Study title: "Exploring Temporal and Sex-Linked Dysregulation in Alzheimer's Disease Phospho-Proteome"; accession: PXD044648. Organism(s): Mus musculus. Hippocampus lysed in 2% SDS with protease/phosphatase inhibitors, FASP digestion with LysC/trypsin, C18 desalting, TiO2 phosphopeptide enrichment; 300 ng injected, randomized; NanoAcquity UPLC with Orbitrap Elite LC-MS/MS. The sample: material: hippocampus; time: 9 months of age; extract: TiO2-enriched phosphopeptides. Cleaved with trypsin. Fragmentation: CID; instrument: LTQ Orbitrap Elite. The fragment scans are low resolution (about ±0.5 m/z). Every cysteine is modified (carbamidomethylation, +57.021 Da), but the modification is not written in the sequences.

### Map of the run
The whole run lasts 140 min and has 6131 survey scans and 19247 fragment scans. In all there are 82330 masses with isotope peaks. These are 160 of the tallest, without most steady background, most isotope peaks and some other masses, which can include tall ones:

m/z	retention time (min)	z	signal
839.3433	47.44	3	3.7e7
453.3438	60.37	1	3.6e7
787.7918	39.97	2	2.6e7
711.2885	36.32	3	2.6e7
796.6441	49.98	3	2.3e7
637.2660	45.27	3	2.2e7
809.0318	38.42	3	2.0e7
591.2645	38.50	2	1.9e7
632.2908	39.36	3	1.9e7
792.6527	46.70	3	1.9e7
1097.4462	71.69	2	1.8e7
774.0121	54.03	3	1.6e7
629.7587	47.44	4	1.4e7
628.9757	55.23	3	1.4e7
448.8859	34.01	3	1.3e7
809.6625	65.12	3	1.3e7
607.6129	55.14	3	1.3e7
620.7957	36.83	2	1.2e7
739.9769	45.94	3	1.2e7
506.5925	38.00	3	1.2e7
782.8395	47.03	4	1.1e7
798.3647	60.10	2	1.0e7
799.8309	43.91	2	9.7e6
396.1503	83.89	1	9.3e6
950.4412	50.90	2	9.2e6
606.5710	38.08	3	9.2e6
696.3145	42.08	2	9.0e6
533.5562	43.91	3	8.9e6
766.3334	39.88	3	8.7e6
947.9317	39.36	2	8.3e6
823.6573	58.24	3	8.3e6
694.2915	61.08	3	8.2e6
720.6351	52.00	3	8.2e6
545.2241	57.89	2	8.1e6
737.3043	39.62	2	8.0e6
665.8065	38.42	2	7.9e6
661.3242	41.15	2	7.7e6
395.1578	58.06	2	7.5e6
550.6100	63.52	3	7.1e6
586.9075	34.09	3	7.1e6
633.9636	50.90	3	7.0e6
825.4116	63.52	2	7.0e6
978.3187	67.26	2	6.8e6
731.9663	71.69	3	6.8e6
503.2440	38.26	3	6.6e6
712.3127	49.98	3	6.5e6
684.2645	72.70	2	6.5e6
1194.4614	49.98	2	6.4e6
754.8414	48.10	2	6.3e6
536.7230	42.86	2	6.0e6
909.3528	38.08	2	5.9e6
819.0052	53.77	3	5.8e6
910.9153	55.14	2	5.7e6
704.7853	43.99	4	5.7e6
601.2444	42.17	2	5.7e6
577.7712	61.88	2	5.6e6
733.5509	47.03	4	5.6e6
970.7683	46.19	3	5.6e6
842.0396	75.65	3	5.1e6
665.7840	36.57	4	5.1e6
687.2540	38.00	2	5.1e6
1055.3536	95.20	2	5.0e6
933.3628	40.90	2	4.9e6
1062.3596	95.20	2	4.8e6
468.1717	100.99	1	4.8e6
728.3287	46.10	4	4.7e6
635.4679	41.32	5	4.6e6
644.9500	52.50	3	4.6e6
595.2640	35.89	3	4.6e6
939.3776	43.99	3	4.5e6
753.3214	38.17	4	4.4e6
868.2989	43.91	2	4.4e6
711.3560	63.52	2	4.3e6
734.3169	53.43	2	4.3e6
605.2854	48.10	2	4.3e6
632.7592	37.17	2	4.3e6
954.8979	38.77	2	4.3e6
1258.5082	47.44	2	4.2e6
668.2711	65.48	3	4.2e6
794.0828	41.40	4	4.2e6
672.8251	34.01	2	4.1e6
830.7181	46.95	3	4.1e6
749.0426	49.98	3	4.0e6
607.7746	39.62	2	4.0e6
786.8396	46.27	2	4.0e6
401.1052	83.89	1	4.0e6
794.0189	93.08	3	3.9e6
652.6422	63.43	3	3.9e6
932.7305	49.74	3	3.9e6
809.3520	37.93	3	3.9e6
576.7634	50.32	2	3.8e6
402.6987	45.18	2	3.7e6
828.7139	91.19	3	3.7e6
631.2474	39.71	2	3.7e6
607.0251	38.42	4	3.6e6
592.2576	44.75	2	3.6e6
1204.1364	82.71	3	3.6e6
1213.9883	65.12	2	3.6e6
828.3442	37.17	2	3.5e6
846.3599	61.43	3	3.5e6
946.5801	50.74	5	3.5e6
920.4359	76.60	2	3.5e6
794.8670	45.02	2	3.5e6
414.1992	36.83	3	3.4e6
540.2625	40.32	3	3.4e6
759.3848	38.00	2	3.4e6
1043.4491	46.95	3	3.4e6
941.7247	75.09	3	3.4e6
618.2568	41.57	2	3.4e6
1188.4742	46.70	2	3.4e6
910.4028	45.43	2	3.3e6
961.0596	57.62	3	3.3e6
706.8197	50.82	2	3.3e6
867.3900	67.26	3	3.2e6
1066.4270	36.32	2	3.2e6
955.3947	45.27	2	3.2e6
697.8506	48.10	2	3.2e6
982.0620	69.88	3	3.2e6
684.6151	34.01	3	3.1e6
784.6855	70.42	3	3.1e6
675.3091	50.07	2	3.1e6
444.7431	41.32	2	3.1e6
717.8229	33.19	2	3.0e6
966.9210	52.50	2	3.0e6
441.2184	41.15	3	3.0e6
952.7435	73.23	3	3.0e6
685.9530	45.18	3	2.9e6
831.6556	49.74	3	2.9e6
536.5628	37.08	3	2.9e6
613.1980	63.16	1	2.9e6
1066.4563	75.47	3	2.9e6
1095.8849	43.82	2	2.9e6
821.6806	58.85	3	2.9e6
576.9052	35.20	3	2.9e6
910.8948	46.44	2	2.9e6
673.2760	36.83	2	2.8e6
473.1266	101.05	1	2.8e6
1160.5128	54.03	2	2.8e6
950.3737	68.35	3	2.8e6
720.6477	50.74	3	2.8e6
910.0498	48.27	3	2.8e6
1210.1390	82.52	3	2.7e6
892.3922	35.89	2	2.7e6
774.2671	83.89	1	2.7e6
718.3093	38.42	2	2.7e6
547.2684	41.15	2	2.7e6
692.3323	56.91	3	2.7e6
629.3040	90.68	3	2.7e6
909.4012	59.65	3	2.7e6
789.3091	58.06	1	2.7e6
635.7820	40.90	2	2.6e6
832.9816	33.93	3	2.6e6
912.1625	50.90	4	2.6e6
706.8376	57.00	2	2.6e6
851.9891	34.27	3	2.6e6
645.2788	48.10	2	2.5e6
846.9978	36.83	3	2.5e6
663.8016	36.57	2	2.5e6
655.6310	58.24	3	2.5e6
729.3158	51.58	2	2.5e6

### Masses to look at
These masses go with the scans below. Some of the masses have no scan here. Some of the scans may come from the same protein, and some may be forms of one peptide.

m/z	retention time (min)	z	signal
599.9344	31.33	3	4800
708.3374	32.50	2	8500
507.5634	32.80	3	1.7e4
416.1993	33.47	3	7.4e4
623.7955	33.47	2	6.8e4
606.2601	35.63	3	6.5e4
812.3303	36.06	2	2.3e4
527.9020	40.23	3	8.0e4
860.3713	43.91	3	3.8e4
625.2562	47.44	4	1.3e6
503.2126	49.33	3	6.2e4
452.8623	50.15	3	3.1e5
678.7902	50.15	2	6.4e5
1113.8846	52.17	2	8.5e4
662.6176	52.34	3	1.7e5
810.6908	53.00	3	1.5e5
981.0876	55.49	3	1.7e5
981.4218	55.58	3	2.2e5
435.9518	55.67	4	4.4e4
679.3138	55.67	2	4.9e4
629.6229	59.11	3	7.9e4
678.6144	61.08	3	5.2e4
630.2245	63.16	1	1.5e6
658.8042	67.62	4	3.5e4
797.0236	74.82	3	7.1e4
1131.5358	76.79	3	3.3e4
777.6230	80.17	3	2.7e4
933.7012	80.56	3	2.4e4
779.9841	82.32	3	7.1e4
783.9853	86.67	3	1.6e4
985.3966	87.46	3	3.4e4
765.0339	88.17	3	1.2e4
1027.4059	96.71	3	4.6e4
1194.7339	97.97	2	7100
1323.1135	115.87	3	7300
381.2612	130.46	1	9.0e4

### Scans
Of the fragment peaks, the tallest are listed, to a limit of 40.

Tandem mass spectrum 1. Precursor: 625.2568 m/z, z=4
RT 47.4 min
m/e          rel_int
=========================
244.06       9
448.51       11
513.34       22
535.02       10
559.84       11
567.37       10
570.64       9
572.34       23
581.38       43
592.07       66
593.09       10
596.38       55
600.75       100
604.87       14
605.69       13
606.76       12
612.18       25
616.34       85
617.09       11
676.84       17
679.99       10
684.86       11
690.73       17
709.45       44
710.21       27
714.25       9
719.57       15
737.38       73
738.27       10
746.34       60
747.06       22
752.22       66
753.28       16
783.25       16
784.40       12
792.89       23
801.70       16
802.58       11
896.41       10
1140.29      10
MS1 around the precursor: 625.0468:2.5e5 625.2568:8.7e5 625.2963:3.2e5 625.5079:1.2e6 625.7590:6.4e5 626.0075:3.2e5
Annotated peaks: no assignments
Hits: no reliable match

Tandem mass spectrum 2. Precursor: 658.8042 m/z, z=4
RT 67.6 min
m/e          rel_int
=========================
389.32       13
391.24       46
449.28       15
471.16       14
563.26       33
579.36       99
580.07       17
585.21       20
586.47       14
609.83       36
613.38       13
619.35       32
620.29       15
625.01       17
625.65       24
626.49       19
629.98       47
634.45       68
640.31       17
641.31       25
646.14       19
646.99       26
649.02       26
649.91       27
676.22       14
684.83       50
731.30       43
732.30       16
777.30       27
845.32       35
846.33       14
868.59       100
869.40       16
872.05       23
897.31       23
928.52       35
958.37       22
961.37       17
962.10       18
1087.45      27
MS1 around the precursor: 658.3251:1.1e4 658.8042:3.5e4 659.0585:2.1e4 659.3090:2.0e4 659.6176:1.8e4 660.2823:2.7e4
Annotated peaks: 389.32 y6²⁺, 563.26 y4, 579.36 y15³⁺, 619.35 b17³⁺, 634.45 parent-H3PO4⁴⁺, 640.31 b5, 676.22 y5, 777.30 y6, 868.59 y15²⁺, 872.05 b16²⁺, 897.31 b8, 928.52 b17²⁺, 961.37 y17²⁺
Hits: {"RQS(+79.97)STADAPEAQHEPGITITEWK": 0.40, "RQSS(+79.97)TADAPEAQHEPGITITEWK": 0.35, "RQSST(+79.97)ADAPEAQHEPGITITEWK": 0.15}
These differ only in where the modification sits.

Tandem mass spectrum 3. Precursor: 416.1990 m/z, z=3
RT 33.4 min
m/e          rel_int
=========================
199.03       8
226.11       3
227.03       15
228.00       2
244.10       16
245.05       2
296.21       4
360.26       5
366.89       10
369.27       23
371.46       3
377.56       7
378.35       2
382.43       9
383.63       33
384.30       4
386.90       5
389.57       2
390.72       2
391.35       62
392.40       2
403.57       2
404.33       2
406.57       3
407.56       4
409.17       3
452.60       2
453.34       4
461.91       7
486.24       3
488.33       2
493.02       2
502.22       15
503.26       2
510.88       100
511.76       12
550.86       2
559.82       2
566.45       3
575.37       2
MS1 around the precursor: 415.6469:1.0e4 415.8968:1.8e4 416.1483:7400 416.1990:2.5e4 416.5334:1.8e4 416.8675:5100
Annotated peaks: 199.03 a2, 226.11 y2-H2O, 227.03 b2, 244.10 y2, 296.21 a3, 369.27 b7-H3PO4²⁺, 383.63 parent-H3PO4³⁺, 461.91 y9-H3PO4²⁺, 510.88 y9²⁺
Hits: {"PEPSRST(+79.97)PAPK": 0.50, "PEPS(+79.97)RSTPAPK": 0.35, "PEPSRS(+79.97)TPAPK": 0.15}
These differ only in where the modification sits.

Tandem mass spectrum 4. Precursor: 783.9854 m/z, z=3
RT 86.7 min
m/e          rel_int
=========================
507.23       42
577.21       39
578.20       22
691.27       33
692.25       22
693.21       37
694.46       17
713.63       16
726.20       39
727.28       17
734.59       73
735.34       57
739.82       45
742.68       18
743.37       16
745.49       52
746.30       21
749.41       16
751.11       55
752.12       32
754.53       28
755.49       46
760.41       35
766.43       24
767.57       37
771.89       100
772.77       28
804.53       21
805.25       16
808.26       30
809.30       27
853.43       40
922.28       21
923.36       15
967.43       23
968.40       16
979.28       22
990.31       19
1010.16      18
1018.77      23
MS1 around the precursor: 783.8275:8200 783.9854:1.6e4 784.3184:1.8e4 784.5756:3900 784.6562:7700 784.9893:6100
Annotated peaks: 507.23 y5, 693.21 y7, 751.11 parent-H3PO4³⁺, 760.41 y14²⁺, 771.89 b13²⁺, 804.53 y15-H3PO4²⁺, 808.26 y8, 853.43 y15²⁺, 922.28 b16²⁺, 979.28 b18²⁺, 1018.77 y18²⁺
Hits: {"SNISGWWS(+79.97)SDDNLDGEGGAFR": 0.45, "SNISGWWSS(+79.97)DDNLDGEGGAFR": 0.30, "S(+79.97)NISGWWSSDDNLDGEGGAFR": 0.10, "SNIS(+79.97)GWWSSDDNLDGEGGAFR": 0.05}
These differ only in where the modification sits.

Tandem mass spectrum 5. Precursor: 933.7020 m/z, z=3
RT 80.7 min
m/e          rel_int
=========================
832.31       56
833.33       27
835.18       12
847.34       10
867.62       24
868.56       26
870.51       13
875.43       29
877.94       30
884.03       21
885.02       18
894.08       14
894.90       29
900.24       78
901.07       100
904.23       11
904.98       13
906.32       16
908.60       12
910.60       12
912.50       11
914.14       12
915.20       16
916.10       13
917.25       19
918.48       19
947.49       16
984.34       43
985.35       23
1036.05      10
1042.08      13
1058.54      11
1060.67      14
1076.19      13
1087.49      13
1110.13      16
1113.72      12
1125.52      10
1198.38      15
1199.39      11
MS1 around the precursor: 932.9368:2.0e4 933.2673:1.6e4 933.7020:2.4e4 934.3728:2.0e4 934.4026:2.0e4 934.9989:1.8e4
Annotated peaks: 832.31 y7, 833.33 y7 isotope, 870.51 b14²⁺, 877.94 b15-H3PO4²⁺, 901.07 parent-H3PO4³⁺, 947.49 y8, 984.34 b16²⁺, 1110.13 y18²⁺, 1125.52 b19²⁺
Hits: {"AQDS(+79.97)VGRS(+79.97)DNEMCELDPGQFIDR": 0.90}

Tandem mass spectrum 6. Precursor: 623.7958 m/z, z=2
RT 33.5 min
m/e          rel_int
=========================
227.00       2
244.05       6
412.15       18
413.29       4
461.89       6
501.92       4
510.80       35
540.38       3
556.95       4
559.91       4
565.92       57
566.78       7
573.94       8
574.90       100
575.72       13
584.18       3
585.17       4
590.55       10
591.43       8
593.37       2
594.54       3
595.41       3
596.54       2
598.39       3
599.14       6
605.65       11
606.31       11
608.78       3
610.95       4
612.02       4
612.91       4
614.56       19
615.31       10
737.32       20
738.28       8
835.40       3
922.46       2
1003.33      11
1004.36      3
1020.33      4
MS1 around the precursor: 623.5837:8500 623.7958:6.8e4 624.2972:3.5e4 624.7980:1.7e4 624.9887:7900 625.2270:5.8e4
Annotated peaks: 244.05 y2, 412.15 y4, 510.80 y9²⁺, 574.90 parent-H3PO4²⁺, 593.37 y5, 614.56 parent-H2O²⁺, 737.32 b7-H3PO4, 835.40 b7, 922.46 y9-H3PO4, 1003.33 b9, 1004.36 b9 isotope, 1020.33 y9
Hits: {"PEPSRST(+79.97)PAPK": 0.80, "PEPSRS(+79.97)TPAPK": 0.10, "PEPS(+79.97)RSTPAPK": 0.10}
These differ only in where the modification sits.

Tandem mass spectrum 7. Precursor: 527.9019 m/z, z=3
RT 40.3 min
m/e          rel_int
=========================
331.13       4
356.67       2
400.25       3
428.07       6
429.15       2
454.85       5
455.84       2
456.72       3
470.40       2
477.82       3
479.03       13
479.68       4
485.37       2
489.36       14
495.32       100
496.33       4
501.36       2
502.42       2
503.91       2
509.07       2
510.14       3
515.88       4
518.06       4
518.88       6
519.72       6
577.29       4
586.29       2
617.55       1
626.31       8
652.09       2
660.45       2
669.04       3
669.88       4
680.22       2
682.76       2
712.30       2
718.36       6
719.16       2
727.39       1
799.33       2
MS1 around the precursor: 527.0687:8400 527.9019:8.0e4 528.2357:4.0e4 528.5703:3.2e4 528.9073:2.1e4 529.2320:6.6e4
Annotated peaks: 331.13 y3, 400.25 y7²⁺, 456.72 y8²⁺, 495.32 parent-H3PO4³⁺, 586.29 y11²⁺, 626.31 b11²⁺, 718.36 b13²⁺
Hits: {"RSS(+79.97)DGSLSHEDLAK": 0.60, "RS(+79.97)SDGSLSHEDLAK": 0.40}
These differ only in where the modification sits.

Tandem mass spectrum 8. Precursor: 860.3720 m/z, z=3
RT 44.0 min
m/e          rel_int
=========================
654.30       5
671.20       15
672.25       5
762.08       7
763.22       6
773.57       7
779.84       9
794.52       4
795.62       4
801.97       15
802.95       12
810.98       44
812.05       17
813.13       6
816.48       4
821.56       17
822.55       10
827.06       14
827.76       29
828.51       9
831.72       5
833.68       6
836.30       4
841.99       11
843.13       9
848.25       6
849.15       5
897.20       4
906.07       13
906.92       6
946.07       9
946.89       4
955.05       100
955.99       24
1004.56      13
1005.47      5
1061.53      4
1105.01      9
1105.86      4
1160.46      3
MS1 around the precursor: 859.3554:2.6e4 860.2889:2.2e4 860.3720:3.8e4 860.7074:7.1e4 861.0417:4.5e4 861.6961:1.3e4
Annotated peaks: 671.20 b6 or y6, 779.84 y23³⁺, 841.99 y17²⁺, 906.07 b19-H3PO4²⁺ or y19-H3PO4²⁺, 946.07 b19-H2O²⁺ or y19-H2O²⁺, 955.05 y19²⁺ or b19²⁺, 1004.56 y20²⁺, 1105.01 y22²⁺
Hits: {"LEQSNVPEGPGSGTGDESS(+79.97)GPRGER": 0.30, "LEQSNVPEGPGSGTGDES(+79.97)SGPRGER": 0.30, "LEQSNVPEGPGS(+79.97)GTGDESSGPRGER": 0.20, "LEQSNVPEGPGSGT(+79.97)GDESSGPRGER": 0.10}
These differ only in where the modification sits.

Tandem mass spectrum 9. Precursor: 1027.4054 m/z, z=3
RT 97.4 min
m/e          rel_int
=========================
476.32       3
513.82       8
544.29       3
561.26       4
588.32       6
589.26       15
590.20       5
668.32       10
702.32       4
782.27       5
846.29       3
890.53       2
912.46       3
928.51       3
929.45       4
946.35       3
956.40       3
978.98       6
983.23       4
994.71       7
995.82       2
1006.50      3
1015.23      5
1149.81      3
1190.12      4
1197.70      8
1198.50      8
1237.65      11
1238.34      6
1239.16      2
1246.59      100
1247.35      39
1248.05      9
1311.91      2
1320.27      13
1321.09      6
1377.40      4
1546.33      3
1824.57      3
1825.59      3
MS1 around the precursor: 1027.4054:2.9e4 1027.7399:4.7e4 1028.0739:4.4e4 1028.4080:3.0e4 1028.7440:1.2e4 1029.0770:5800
Annotated peaks: 561.26 a5, 588.32 y5, 589.26 b5, 590.20 b5 isotope, 668.32 b6-H2O, 702.32 y6, 846.29 b15-H3PO4²⁺, 928.51 y8-H2O, 929.45 y8-NH3, 946.35 y8, 1190.12 b20²⁺, 1237.65 y21-H2O²⁺, 1246.59 y21²⁺ or b22-H3PO4²⁺, 1320.27 y22²⁺
Hits: {"AWALFPPS(+79.97)DDYDDTDDDDPFNPQESK": 0.45, "AWALFPPSDDYDDTDDDDPFNPQES(+79.97)K": 0.15, "AWALFPPSDDYDDT(+79.97)DDDDPFNPQESK": 0.15, "AWALFPPSDDY(+79.97)DDTDDDDPFNPQESK": 0.10}
These differ only in where the modification sits.

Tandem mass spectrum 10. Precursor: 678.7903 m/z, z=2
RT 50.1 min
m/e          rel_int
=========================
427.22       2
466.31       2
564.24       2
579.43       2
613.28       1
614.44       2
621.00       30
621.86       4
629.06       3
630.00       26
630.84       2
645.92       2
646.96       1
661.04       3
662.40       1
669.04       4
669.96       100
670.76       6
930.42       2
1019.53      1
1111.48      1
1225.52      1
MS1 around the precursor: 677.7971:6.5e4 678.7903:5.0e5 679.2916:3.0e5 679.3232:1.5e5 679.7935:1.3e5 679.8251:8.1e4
Annotated peaks: 427.22 y3, 466.31 y4-H3PO4, 564.24 y4, 579.43 y5-H3PO4, 630.00 parent-H3PO4²⁺, 669.96 parent-H2O²⁺, 930.42 b7
Hits: {"EYEEEIHS(+79.97)LK": 0.90}

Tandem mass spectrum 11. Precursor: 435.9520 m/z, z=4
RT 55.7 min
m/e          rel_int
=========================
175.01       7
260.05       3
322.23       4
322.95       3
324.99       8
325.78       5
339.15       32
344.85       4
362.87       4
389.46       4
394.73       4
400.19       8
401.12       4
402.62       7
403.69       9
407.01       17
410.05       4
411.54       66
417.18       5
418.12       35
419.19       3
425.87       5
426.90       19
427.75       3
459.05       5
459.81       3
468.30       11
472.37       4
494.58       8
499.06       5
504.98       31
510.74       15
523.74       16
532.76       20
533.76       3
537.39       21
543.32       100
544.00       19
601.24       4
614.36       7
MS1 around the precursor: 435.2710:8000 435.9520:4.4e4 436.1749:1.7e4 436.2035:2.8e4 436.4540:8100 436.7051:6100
Annotated peaks: 260.05 y2, 339.15 b5²⁺ or y5²⁺, 403.69 b6²⁺ or y6²⁺, 411.54 parent-H3PO4⁴⁺, 468.30 y7²⁺ or b7²⁺, 504.98 y11³⁺, 523.74 b8-H2O²⁺ or y8-H2O²⁺, 532.76 y8²⁺ or b8²⁺, 543.32 y12³⁺, 614.36 y9²⁺
Hits: {"LDREYEEEIHS(+79.97)LK": 0.99}

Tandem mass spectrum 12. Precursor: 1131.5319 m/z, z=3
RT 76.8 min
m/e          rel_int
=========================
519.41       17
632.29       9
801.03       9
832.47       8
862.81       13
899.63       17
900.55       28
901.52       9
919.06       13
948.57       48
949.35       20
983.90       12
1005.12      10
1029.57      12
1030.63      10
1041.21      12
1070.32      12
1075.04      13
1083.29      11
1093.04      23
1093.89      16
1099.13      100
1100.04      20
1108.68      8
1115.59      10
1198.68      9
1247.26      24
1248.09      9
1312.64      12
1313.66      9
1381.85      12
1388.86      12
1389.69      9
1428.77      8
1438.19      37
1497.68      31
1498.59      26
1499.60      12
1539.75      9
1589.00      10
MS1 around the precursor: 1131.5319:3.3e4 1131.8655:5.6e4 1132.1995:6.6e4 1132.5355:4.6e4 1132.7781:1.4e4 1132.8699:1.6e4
Annotated peaks: 519.41 y5, 632.29 y6, 832.47 y8, 862.81 b17²⁺, 900.55 b10, 901.52 b10 isotope, 919.06 b18²⁺, 948.57 y18²⁺, 983.90 b19²⁺, 1005.12 y19²⁺, 1029.57 y11-H3PO4, 1030.63 y11-H3PO4 isotope, 1041.21 b20²⁺, 1099.13 parent-H3PO4³⁺, 1108.68 b12-H2O, 1198.68 y22²⁺, 1247.26 y23²⁺, 1312.64 y13, 1313.66 y13 isotope, 1388.86 b28-H3PO4²⁺, 1428.77 b28-H2O²⁺, 1497.68 b15, 1498.59 b15 isotope
Hits: {"TGAAGDSLARPEEELPEIEN(+0.98)GQGS(+79.97)AAEISTIAK": 0.85}

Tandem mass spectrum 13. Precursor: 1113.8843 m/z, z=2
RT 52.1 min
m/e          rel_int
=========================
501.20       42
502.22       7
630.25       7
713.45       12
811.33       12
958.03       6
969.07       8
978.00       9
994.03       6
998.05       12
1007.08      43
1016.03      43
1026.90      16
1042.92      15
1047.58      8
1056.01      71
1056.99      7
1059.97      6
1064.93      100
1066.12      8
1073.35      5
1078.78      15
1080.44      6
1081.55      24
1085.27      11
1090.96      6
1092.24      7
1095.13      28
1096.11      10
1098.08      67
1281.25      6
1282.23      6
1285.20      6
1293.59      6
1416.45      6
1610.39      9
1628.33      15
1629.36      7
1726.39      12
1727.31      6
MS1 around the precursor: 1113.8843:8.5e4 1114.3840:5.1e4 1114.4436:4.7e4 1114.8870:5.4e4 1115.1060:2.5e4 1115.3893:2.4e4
Annotated peaks: 501.20 y4, 502.22 y4 isotope, 630.25 y5, 713.45 y6-H3PO4, 811.33 y6, 978.00 y16-H2O²⁺, 1064.93 parent-H3PO4²⁺, 1073.35 a9, 1285.20 b11-H2O, 1293.59 y10, 1416.45 b12, 1628.33 b14-H3PO4, 1629.36 b14-H3PO4 isotope, 1726.39 b14, 1727.31 b14 isotope
Hits: {"SS(+79.97)PAYCTSS(+79.97)SDIT(+79.97)EPEQK": 0.05, "SSPAYCTS(+79.97)S(+79.97)SDIT(+79.97)EPEQK": 0.05, "SSPAY(+79.97)CTSS(+79.97)SDIT(+79.97)EPEQK": 0.05, "SS(+79.97)PAYCTSSS(+79.97)DIT(+79.97)EPEQK": 0.05}
These differ only in where the modification sits.

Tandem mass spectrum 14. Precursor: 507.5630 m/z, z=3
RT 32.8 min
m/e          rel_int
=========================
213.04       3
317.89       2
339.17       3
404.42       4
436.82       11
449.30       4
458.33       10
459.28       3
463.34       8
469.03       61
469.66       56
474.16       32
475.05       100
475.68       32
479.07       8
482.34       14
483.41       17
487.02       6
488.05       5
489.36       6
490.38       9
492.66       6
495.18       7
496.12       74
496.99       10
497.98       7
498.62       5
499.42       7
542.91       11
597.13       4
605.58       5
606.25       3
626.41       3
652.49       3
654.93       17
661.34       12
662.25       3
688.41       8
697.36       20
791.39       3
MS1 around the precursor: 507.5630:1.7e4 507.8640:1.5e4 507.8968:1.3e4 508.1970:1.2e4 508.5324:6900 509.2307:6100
Annotated peaks: 213.04 b2, 339.17 b4-H3PO4, 469.66 y13³⁺, 475.05 parent-H3PO4³⁺, 482.34 b9²⁺, 542.91 y10²⁺, 626.41 y11²⁺, 654.93 y12²⁺
Hits: {"DPGS(+79.97)PRGSEEPGKK": 0.85}

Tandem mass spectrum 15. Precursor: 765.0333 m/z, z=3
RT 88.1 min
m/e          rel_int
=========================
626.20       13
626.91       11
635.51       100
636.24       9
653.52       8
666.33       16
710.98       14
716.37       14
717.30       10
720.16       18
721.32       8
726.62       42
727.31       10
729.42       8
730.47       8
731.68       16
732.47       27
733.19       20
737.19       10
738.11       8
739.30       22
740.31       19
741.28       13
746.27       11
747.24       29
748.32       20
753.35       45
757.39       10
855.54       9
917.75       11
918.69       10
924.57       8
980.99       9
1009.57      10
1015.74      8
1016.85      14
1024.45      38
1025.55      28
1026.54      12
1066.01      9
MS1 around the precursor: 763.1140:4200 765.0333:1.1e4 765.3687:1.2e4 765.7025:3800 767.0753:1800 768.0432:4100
Annotated peaks: 635.51 y11²⁺, 653.52 b14²⁺, 732.47 parent-H3PO4³⁺, 757.39 b8, 1009.57 b20²⁺ or y19-H2O²⁺, 1024.45 b11, 1025.55 b11 isotope
Hits: {"EAGALDSLPGIPLATSS(+79.97)EDLEK": 0.30, "EAGALDSLPGIPLATS(+79.97)SEDLEK": 0.15, "EAGALDSLPGIPLAT(+79.97)SSEDLEK": 0.10}
These differ only in where the modification sits.

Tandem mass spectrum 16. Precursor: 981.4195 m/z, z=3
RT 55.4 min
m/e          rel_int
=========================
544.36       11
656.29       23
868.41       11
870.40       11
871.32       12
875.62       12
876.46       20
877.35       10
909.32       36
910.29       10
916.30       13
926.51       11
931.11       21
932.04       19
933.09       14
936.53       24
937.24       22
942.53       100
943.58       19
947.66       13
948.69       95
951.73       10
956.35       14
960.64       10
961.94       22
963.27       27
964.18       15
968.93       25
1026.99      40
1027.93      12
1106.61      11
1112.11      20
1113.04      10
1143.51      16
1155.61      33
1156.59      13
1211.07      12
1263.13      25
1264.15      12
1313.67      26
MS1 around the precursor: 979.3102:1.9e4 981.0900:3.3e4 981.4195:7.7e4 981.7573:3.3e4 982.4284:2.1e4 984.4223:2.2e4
Annotated peaks: 544.36 y10²⁺, 656.29 y6, 870.40 b16²⁺, 871.32 b9-H2O, 909.32 y25³⁺, 926.51 y16²⁺, 948.69 parent-H3PO4³⁺, 1026.99 y18²⁺, 1106.61 y21-H3PO4²⁺, 1112.11 y20²⁺, 1155.61 y21²⁺, 1263.13 y23²⁺, 1313.67 y24²⁺
Hits: {"SEVTSQSGLSNS(+79.97)S(+79.97)DSLDSSTRPPSVTR isolated at M+1": 0.20, "SEVTSQSGLSNSS(+79.97)DS(+79.97)LDSSTRPPSVTR isolated at M+1": 0.20, "SEVTSQSGLSNS(+79.97)SDS(+79.97)LDSSTRPPSVTR isolated at M+1": 0.20}
These differ only in where the modification sits.

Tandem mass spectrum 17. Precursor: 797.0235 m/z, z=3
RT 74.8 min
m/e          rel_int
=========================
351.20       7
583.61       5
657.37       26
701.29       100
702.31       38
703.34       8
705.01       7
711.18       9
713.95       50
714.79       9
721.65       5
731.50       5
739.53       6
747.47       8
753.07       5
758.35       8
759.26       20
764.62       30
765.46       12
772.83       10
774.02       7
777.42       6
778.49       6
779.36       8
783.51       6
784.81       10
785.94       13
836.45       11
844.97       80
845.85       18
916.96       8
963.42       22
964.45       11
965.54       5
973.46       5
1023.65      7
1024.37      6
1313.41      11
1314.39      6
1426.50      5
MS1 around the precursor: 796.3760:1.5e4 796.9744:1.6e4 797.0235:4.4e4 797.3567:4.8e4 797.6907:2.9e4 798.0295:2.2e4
Annotated peaks: 351.20 y6²⁺, 583.61 b11-H2O²⁺, 657.37 b12²⁺, 701.29 y6, 702.31 y6 isotope, 705.01 b13-H2O²⁺, 711.18 b6, 713.95 b13²⁺, 764.62 parent-H3PO4³⁺, 844.97 b15²⁺, 963.42 y8, 964.45 y8 isotope, 973.46 b10-H3PO4, 1313.41 b12, 1314.39 b12 isotope, 1426.50 b13
Hits: {"QNS(+79.97)ATESADSIEIYVPEAQTR": 0.45, "QNSAT(+79.97)ESADSIEIYVPEAQTR": 0.20, "QNSATES(+79.97)ADSIEIYVPEAQTR": 0.20, "QNSATESADS(+79.97)IEIYVPEAQTR": 0.05}
These differ only in where the modification sits.

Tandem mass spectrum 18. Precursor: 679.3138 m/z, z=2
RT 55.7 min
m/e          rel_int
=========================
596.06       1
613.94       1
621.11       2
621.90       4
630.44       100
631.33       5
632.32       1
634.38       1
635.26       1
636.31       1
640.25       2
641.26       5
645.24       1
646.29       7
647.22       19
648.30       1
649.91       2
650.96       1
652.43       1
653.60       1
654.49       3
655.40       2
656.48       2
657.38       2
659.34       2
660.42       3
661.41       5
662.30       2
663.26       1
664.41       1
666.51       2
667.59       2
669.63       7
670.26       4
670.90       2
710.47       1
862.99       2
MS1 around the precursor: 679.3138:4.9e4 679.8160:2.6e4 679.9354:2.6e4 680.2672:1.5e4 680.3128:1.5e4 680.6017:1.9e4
Annotated peaks: 630.44 parent-H3PO4²⁺
Hits: {"S(+79.97)RESLNMDVVK": 0.55, "SRES(+79.97)LNMDVVK": 0.35}
These differ only in where the modification sits.

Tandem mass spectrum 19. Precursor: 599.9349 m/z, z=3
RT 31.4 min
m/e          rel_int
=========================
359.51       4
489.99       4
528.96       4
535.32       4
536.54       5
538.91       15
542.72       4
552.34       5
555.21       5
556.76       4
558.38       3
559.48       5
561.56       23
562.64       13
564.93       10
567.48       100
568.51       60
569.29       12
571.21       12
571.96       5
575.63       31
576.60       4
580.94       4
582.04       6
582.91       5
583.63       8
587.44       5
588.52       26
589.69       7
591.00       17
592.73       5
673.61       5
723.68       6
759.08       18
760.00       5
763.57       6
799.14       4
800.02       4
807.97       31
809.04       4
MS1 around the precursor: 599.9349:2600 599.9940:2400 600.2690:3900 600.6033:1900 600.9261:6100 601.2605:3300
Annotated peaks: no assignments
Hits: no peptide assigned

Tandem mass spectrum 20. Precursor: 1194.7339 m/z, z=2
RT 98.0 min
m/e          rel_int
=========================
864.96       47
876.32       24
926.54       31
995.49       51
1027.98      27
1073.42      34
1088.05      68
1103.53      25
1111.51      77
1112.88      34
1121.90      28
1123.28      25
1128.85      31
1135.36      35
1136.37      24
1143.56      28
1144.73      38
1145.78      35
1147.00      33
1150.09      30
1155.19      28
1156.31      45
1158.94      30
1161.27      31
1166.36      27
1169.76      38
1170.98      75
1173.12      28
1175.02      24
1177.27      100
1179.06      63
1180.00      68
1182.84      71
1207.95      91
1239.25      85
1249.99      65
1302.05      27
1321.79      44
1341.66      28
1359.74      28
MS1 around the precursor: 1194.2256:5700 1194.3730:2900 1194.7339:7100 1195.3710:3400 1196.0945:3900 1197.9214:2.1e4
Annotated peaks: no assignments
Hits: no confident match

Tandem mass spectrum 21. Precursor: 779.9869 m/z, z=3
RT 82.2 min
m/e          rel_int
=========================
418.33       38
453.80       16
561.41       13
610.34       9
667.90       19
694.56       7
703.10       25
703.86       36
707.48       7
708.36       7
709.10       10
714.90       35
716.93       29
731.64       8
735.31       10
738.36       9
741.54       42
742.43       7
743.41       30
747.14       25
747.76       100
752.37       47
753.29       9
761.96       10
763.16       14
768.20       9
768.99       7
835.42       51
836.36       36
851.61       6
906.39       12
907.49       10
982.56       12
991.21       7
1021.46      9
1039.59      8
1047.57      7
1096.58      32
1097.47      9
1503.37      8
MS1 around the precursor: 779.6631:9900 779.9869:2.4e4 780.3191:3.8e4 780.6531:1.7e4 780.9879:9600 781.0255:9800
Annotated peaks: 418.33 y7²⁺, 453.80 y8²⁺, 610.34 b10-H3PO4²⁺, 667.90 b11-H3PO4²⁺, 703.10 b12-H3PO4²⁺, 716.93 b11²⁺, 738.36 y6, 743.41 b12-H2O²⁺, 747.76 parent-H3PO4³⁺, 752.37 b12²⁺, 835.42 y7, 906.39 y8, 991.21 b17-H3PO4²⁺, 1021.46 y9, 1047.57 b18-H3PO4²⁺, 1096.58 b18²⁺, 1503.37 b12
Hits: {"HYT(+79.97)VGS(+79.97)YDSFDAPSDYIIK": 0.25, "HYTVGS(+79.97)YDS(+79.97)FDAPSDYIIK": 0.15, "HY(+79.97)TVGS(+79.97)YDSFDAPSDYIIK": 0.10, "HYTVGS(+79.97)Y(+79.97)DSFDAPSDYIIK": 0.10}
These differ only in where the modification sits.

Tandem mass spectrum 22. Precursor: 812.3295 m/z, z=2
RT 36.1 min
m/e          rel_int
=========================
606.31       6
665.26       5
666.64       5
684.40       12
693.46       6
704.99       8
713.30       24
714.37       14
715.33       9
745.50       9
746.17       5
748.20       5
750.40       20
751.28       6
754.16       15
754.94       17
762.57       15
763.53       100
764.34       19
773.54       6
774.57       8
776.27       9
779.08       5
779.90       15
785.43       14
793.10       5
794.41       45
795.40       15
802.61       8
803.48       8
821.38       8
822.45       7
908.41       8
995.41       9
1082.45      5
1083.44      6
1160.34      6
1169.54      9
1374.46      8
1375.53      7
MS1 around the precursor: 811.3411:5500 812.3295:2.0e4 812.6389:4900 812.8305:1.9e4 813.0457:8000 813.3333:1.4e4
Annotated peaks: 606.31 y6, 684.40 y15-H3PO4²⁺, 693.46 y7, 750.40 y8, 751.28 y8 isotope, 763.53 parent-H3PO4²⁺, 776.27 b9-H3PO4, 821.38 y9, 908.41 y10, 995.41 y11, 1082.45 y12, 1169.54 y13
Hits: {"TGS(+79.97)ESSSSAGSSGSLSR": 0.65, "T(+79.97)GSESSSSAGSSGSLSR": 0.15, "TGSES(+79.97)SSSAGSSGSLSR": 0.10}
These differ only in where the modification sits.

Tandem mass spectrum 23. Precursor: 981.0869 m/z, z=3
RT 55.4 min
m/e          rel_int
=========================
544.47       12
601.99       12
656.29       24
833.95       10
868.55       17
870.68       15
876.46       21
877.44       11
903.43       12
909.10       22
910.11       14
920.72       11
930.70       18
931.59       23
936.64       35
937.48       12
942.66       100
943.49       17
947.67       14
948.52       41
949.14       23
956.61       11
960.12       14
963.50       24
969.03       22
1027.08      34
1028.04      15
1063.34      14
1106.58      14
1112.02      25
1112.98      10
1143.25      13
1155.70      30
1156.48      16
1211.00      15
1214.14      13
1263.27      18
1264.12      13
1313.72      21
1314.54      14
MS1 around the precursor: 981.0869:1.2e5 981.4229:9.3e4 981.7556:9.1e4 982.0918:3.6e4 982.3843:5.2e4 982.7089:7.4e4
Annotated peaks: 544.47 y10²⁺, 601.99 y11²⁺, 656.29 y6, 833.95 y15-H3PO4²⁺, 948.52 parent-H3PO4³⁺, 1027.08 y18²⁺, 1106.58 y21-H3PO4²⁺, 1112.02 y20²⁺, 1143.25 b22-H3PO4²⁺ or b21²⁺, 1155.70 y21²⁺, 1214.14 y23-H3PO4²⁺, 1263.27 y23²⁺, 1313.72 y24²⁺
Hits: {"SEVTSQSGLSNSS(+79.97)DS(+79.97)LDSSTRPPSVTR": 0.40, "SEVTSQSGLSNS(+79.97)S(+79.97)DSLDSSTRPPSVTR": 0.10, "SEVTSQSGLSNS(+79.97)SDS(+79.97)LDSSTRPPSVTR": 0.05, "SEVTSQSGLS(+79.97)NS(+79.97)SDSLDSSTRPPSVTR": 0.05}
These differ only in where the modification sits.

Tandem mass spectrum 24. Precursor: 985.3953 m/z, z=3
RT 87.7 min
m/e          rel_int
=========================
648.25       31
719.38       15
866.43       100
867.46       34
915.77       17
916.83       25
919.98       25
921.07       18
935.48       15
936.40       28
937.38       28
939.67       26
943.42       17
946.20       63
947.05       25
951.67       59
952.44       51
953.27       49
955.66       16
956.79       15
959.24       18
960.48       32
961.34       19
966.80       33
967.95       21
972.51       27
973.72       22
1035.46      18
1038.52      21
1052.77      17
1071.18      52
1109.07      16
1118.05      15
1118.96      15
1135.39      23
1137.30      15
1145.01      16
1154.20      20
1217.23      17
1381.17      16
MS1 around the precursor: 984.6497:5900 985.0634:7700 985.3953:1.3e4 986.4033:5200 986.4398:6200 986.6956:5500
Annotated peaks: 648.25 y6, 719.38 y7, 866.43 y8, 867.46 y8 isotope, 915.77 b15²⁺, 946.20 b17-H3PO4²⁺, 960.48 b8, 961.34 b8 isotope, 1035.46 b18-H2O²⁺ or y10-NH3, 1052.77 y10, 1071.18 y19²⁺, 1109.07 b19-H2O²⁺, 1118.05 b19²⁺, 1135.39 y20²⁺
Hits: {"S(+79.97)EDDSAKFDS(+79.97)NEEDTASVFAPSFGLK isolated at M+1": 0.30, "S(+79.97)EDDS(+79.97)AKFDSNEEDTASVFAPSFGLK isolated at M+1": 0.20, "SEDDS(+79.97)AKFDS(+79.97)NEEDTASVFAPSFGLK isolated at M+1": 0.20, "S(+79.97)EDDSAKFDSNEEDT(+79.97)ASVFAPSFGLK isolated at M+1": 0.10}
These differ only in where the modification sits.

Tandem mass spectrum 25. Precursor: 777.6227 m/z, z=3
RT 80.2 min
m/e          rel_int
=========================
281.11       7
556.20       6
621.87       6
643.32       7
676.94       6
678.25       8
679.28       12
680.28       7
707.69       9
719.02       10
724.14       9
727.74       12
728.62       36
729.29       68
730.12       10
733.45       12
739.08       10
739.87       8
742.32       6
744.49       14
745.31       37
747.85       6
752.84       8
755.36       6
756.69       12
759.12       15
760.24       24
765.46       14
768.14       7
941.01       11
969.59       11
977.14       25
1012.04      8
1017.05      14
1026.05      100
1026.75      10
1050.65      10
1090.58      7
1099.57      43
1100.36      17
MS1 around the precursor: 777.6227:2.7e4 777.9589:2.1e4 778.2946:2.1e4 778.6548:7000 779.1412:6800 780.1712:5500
Annotated peaks: 281.11 y2, 643.32 b11²⁺, 707.69 b12²⁺, 765.46 b13²⁺, 941.01 b16²⁺, 969.59 b17²⁺, 977.14 b18-H3PO4²⁺, 1017.05 b18-H2O²⁺ or y18-H3PO4²⁺, 1026.05 b18²⁺, 1050.65 b19-H3PO4²⁺, 1090.58 b19-H2O²⁺, 1099.57 b19²⁺
Hits: {"AEAKEESEES(+79.97)DEDM(+15.99)GFGLFD": 0.65, "AEAKEES(+79.97)EESDEDM(+15.99)GFGLFD": 0.20}
These differ only in where the modification sits.

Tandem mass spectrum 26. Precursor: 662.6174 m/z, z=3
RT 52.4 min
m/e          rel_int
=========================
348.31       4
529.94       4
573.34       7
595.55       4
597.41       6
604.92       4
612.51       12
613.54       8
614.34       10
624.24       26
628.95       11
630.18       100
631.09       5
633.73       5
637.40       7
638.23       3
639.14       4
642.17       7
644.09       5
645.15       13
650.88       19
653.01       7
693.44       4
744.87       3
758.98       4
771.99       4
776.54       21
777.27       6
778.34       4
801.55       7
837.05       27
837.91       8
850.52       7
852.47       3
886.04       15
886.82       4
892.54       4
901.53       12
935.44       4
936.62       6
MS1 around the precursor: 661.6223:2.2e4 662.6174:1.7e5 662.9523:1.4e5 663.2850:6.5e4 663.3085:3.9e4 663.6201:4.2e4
Annotated peaks: 597.41 y5-H2O, 604.92 b11²⁺, 630.18 parent-H3PO4³⁺, 637.40 b12-H3PO4²⁺, 852.47 y15-H3PO4²⁺, 901.53 y15²⁺
Hits: {"IASETHSEGS(+79.97)EYEELPK": 0.35, "IASETHS(+79.97)EGSEYEELPK": 0.30, "IAS(+79.97)ETHSEGSEYEELPK": 0.15, "IASET(+79.97)HSEGSEYEELPK": 0.05}
These differ only in where the modification sits.

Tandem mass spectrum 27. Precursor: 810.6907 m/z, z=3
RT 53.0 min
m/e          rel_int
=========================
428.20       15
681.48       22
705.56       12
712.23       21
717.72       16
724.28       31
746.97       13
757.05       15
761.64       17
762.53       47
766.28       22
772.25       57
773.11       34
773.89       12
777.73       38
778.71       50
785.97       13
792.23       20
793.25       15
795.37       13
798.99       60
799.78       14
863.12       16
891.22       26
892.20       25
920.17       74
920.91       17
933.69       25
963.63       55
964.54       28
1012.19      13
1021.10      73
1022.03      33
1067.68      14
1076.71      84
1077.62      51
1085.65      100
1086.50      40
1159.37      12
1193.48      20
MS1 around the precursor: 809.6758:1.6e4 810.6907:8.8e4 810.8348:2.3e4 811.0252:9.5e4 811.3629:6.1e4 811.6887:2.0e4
Annotated peaks: 705.56 y14²⁺, 724.28 y23³⁺, 746.97 b17²⁺, 757.05 y17-H3PO4²⁺, 762.53 y16²⁺, 777.73 parent-H3PO4³⁺, 795.37 b18²⁺, 863.12 y18²⁺, 891.22 y19²⁺, 920.17 y20²⁺, 963.63 y21²⁺, 1021.10 y22²⁺, 1085.65 y23²⁺, 1159.37 y24²⁺
Hits: {"LFEDSGGNSGGSGGGGRPTLSS(+79.97)PEK": 0.65, "LFEDSGGNSGGSGGGGRPTLS(+79.97)SPEK": 0.25, "LFEDSGGNSGGSGGGGRPT(+79.97)LSSPEK": 0.05}
These differ only in where the modification sits.

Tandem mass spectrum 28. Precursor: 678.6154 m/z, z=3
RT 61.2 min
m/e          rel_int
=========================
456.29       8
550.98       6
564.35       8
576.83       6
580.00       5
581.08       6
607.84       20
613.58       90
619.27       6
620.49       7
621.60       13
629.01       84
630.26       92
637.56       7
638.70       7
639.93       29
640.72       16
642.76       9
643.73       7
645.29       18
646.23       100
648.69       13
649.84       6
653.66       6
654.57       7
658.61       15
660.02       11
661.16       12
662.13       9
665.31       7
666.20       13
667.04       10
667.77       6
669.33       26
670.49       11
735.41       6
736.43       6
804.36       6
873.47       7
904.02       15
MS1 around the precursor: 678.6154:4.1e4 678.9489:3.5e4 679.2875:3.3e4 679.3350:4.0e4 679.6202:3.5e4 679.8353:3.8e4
Annotated peaks: 564.35 y4, 630.26 b15³⁺, 642.76 y11-H3PO4²⁺, 646.23 parent-H3PO4³⁺, 648.69 y10²⁺, 804.36 b13²⁺, 904.02 y14²⁺
Hits: {"NLKES(+79.97)SDENLMEHS(+79.97)LK": 0.45, "NLKESS(+79.97)DENLMEHS(+79.97)LK": 0.25, "NLKES(+79.97)S(+79.97)DENLMEHSLK": 0.20}
These differ only in where the modification sits.

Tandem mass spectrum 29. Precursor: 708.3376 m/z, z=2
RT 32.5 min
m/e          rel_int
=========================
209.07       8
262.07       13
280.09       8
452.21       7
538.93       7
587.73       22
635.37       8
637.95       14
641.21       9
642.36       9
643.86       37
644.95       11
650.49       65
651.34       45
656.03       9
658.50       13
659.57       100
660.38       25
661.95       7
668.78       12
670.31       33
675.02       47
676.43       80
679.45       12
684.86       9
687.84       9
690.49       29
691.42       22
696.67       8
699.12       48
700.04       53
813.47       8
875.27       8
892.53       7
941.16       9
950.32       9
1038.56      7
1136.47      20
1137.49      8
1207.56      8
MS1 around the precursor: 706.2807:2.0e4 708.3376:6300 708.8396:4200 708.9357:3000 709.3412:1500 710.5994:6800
Annotated peaks: 209.07 b2, 262.07 b3-H2O, 280.09 b3, 635.37 b13²⁺, 659.57 parent-H3PO4²⁺, 699.12 parent-H2O²⁺, 813.47 b9-H2O, 950.32 y9-H2O, 1038.56 y11-H3PO4, 1136.47 y11, 1137.49 y11 isotope, 1207.56 y12
Hits: {"HAAPAPSAKSS(+79.97)PSK": 0.45, "HAAPAPS(+79.97)AKSSPSK": 0.25, "HAAPAPSAKS(+79.97)SPSK": 0.10, "HAAPAPSAKSSPS(+79.97)K": 0.10}
These differ only in where the modification sits.

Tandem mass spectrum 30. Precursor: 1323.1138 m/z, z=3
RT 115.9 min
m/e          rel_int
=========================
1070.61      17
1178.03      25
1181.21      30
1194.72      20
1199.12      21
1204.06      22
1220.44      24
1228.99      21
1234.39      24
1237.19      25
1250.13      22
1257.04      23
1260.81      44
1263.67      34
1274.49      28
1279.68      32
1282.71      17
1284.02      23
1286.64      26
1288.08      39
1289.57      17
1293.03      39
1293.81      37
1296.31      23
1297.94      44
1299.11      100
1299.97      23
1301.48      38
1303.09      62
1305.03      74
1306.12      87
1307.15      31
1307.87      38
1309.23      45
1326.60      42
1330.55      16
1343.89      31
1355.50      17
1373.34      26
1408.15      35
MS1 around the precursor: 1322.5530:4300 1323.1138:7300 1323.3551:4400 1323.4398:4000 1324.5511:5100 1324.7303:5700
Annotated peaks: no assignments
Hits: no peptide assigned

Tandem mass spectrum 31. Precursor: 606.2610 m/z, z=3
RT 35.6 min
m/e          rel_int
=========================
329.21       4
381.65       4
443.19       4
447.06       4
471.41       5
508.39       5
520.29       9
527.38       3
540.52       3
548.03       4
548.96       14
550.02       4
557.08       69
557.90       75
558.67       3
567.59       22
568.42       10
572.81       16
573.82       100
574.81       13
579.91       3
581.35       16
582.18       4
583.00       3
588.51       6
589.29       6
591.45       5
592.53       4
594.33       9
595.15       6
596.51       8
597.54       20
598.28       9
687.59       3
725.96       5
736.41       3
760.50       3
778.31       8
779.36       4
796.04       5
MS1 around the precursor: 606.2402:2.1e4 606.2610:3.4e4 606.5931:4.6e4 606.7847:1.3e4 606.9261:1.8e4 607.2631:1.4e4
Annotated peaks: 329.21 y3, 443.19 y4, 471.41 b9-H3PO4²⁺, 520.29 b9²⁺, 548.96 b10²⁺, 557.08 b11-H3PO4²⁺, 573.82 parent-H3PO4³⁺, 778.31 y7
Hits: {"RKAS(+79.97)GSENEGDYNPGR": 0.55, "RKASGS(+79.97)ENEGDYNPGR": 0.35}
These differ only in where the modification sits.

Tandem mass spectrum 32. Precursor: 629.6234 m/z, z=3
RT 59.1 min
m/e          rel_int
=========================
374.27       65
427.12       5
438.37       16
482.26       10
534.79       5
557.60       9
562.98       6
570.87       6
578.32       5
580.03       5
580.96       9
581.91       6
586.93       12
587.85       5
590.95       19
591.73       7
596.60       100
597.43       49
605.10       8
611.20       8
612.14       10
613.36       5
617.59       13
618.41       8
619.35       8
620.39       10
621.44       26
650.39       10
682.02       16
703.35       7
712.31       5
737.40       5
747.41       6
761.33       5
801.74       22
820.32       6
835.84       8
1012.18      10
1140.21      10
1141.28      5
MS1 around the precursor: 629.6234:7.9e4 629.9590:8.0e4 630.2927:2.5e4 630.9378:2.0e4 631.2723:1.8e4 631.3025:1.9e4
Annotated peaks: 374.27 y7²⁺, 427.12 b4-H3PO4, 438.37 y8²⁺, 482.26 y4, 586.93 y15³⁺, 596.60 parent-H3PO4³⁺, 612.14 a5, 650.39 y6, 682.02 y12²⁺, 747.41 y7, 1012.18 b8, 1140.21 b9, 1141.28 b9 isotope
Hits: {"(+42.01)-SDS(+79.97)LDNEEKPPAPPLR": 0.55, "(+42.01)-S(+79.97)DSLDNEEKPPAPPLR": 0.35}
These differ only in where the modification sits.

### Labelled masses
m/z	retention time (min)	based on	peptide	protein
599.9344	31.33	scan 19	unknown	-
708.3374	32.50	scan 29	HAAPAPSAKSS(+79.97)PSK (site uncertain)	Crmp1
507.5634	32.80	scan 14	DPGS(+79.97)PRGSEEPGKK	Agap2
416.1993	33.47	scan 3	PEPSRST(+79.97)PAPK (site uncertain)	H2bu2
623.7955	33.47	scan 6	PEPSRST(+79.97)PAPK (site uncertain)	H2bu2
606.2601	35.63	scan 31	RKAS(+79.97)GSENEGDYNPGR (site uncertain)	Top2b
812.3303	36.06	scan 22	TGS(+79.97)ESSSSAGSSGSLSR (site uncertain)	Arpp21
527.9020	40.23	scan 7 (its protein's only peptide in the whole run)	RSS(+79.97)DGSLSHEDLAK (site uncertain)	Ppfia1 (rests on one peptide)
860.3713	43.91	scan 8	LEQSNVPEGPGSGTGDESS(+79.97)GPRGER (site uncertain)	Sptbn2
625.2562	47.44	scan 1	unknown	-
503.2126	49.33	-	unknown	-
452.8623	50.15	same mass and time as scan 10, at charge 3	EYEEEIHS(+79.97)LK	Syngap1
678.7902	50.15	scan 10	EYEEEIHS(+79.97)LK	Syngap1
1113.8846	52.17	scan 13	SS(+79.97)PAYCTSS(+79.97)SDIT(+79.97)EPEQK (only a guess)	Syngap1, if the peptide is right
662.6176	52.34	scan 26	IASETHSEGS(+79.97)EYEELPK (site uncertain)	Prrc2b
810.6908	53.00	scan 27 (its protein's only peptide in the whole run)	LFEDSGGNSGGSGGGGRPTLSS(+79.97)PEK (site uncertain)	Slitrk3 (rests on one peptide)
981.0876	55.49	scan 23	SEVTSQSGLSNSS(+79.97)DS(+79.97)LDSSTRPPSVTR (only a guess)	Dlgap4, if the peptide is right
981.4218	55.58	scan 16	SEVTSQSGLSNS(+79.97)S(+79.97)DSLDSSTRPPSVTR isolated at M+1 (only a guess)	Dlgap4, if the peptide is right
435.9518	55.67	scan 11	LDREYEEEIHS(+79.97)LK	a variant or close relative of Syngap1
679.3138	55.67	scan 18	S(+79.97)RESLNMDVVK (site uncertain)	Klc1
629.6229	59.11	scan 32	(+42.01)-SDS(+79.97)LDNEEKPPAPPLR (site uncertain)	Pak3
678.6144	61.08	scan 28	NLKES(+79.97)SDENLMEHS(+79.97)LK (site uncertain)	Bmpr2
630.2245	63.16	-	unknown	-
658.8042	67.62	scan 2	RQS(+79.97)STADAPEAQHEPGITITEWK (site uncertain)	Phkb
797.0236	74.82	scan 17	QNS(+79.97)ATESADSIEIYVPEAQTR (site uncertain)	Dlgap4
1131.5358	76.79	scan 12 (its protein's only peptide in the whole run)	TGAAGDSLARPEEELPEIEN(+0.98)GQGS(+79.97)AAEISTIAK	Elfn2 (rests on one peptide)
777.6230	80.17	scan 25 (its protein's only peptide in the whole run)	AEAKEESEES(+79.97)DEDM(+15.99)GFGLFD (site uncertain)	Rplp0 (rests on one peptide)
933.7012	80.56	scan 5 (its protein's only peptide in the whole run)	AQDS(+79.97)VGRS(+79.97)DNEMCELDPGQFIDR	Prox1 (rests on one peptide)
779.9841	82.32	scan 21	HYT(+79.97)VGS(+79.97)YDSFDAPSDYIIK (only a guess)	Shank1, if the peptide is right
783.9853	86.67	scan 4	SNISGWWS(+79.97)SDDNLDGEGGAFR (site uncertain)	Dlgap4
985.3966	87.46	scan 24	S(+79.97)EDDSAKFDS(+79.97)NEEDTASVFAPSFGLK isolated at M+1 (only a guess)	Top2b, if the peptide is right
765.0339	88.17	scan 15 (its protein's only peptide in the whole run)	EAGALDSLPGIPLATSS(+79.97)EDLEK (only a guess)	Gal, if the peptide is right (rests on one peptide)
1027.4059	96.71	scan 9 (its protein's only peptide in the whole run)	AWALFPPS(+79.97)DDYDDTDDDDPFNPQESK (site uncertain)	Ttyh1 (rests on one peptide)
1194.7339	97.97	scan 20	unknown	-
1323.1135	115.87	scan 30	unknown	-
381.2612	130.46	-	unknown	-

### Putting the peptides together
- Scans 4 and 17: 2 peptides of Disks large-associated protein 4 (Dlgap4, B1AZP2). These scans cover residues 199-219 and 971-991 of its 992 residues. Scans 16 and 23 may belong here too.
- Scans 10 and 11: 2 peptides of Ras/Rap GTPase-activating protein SynGAP (Syngap1, F6SEU4) or of its close relatives. Scan 13 may belong here too.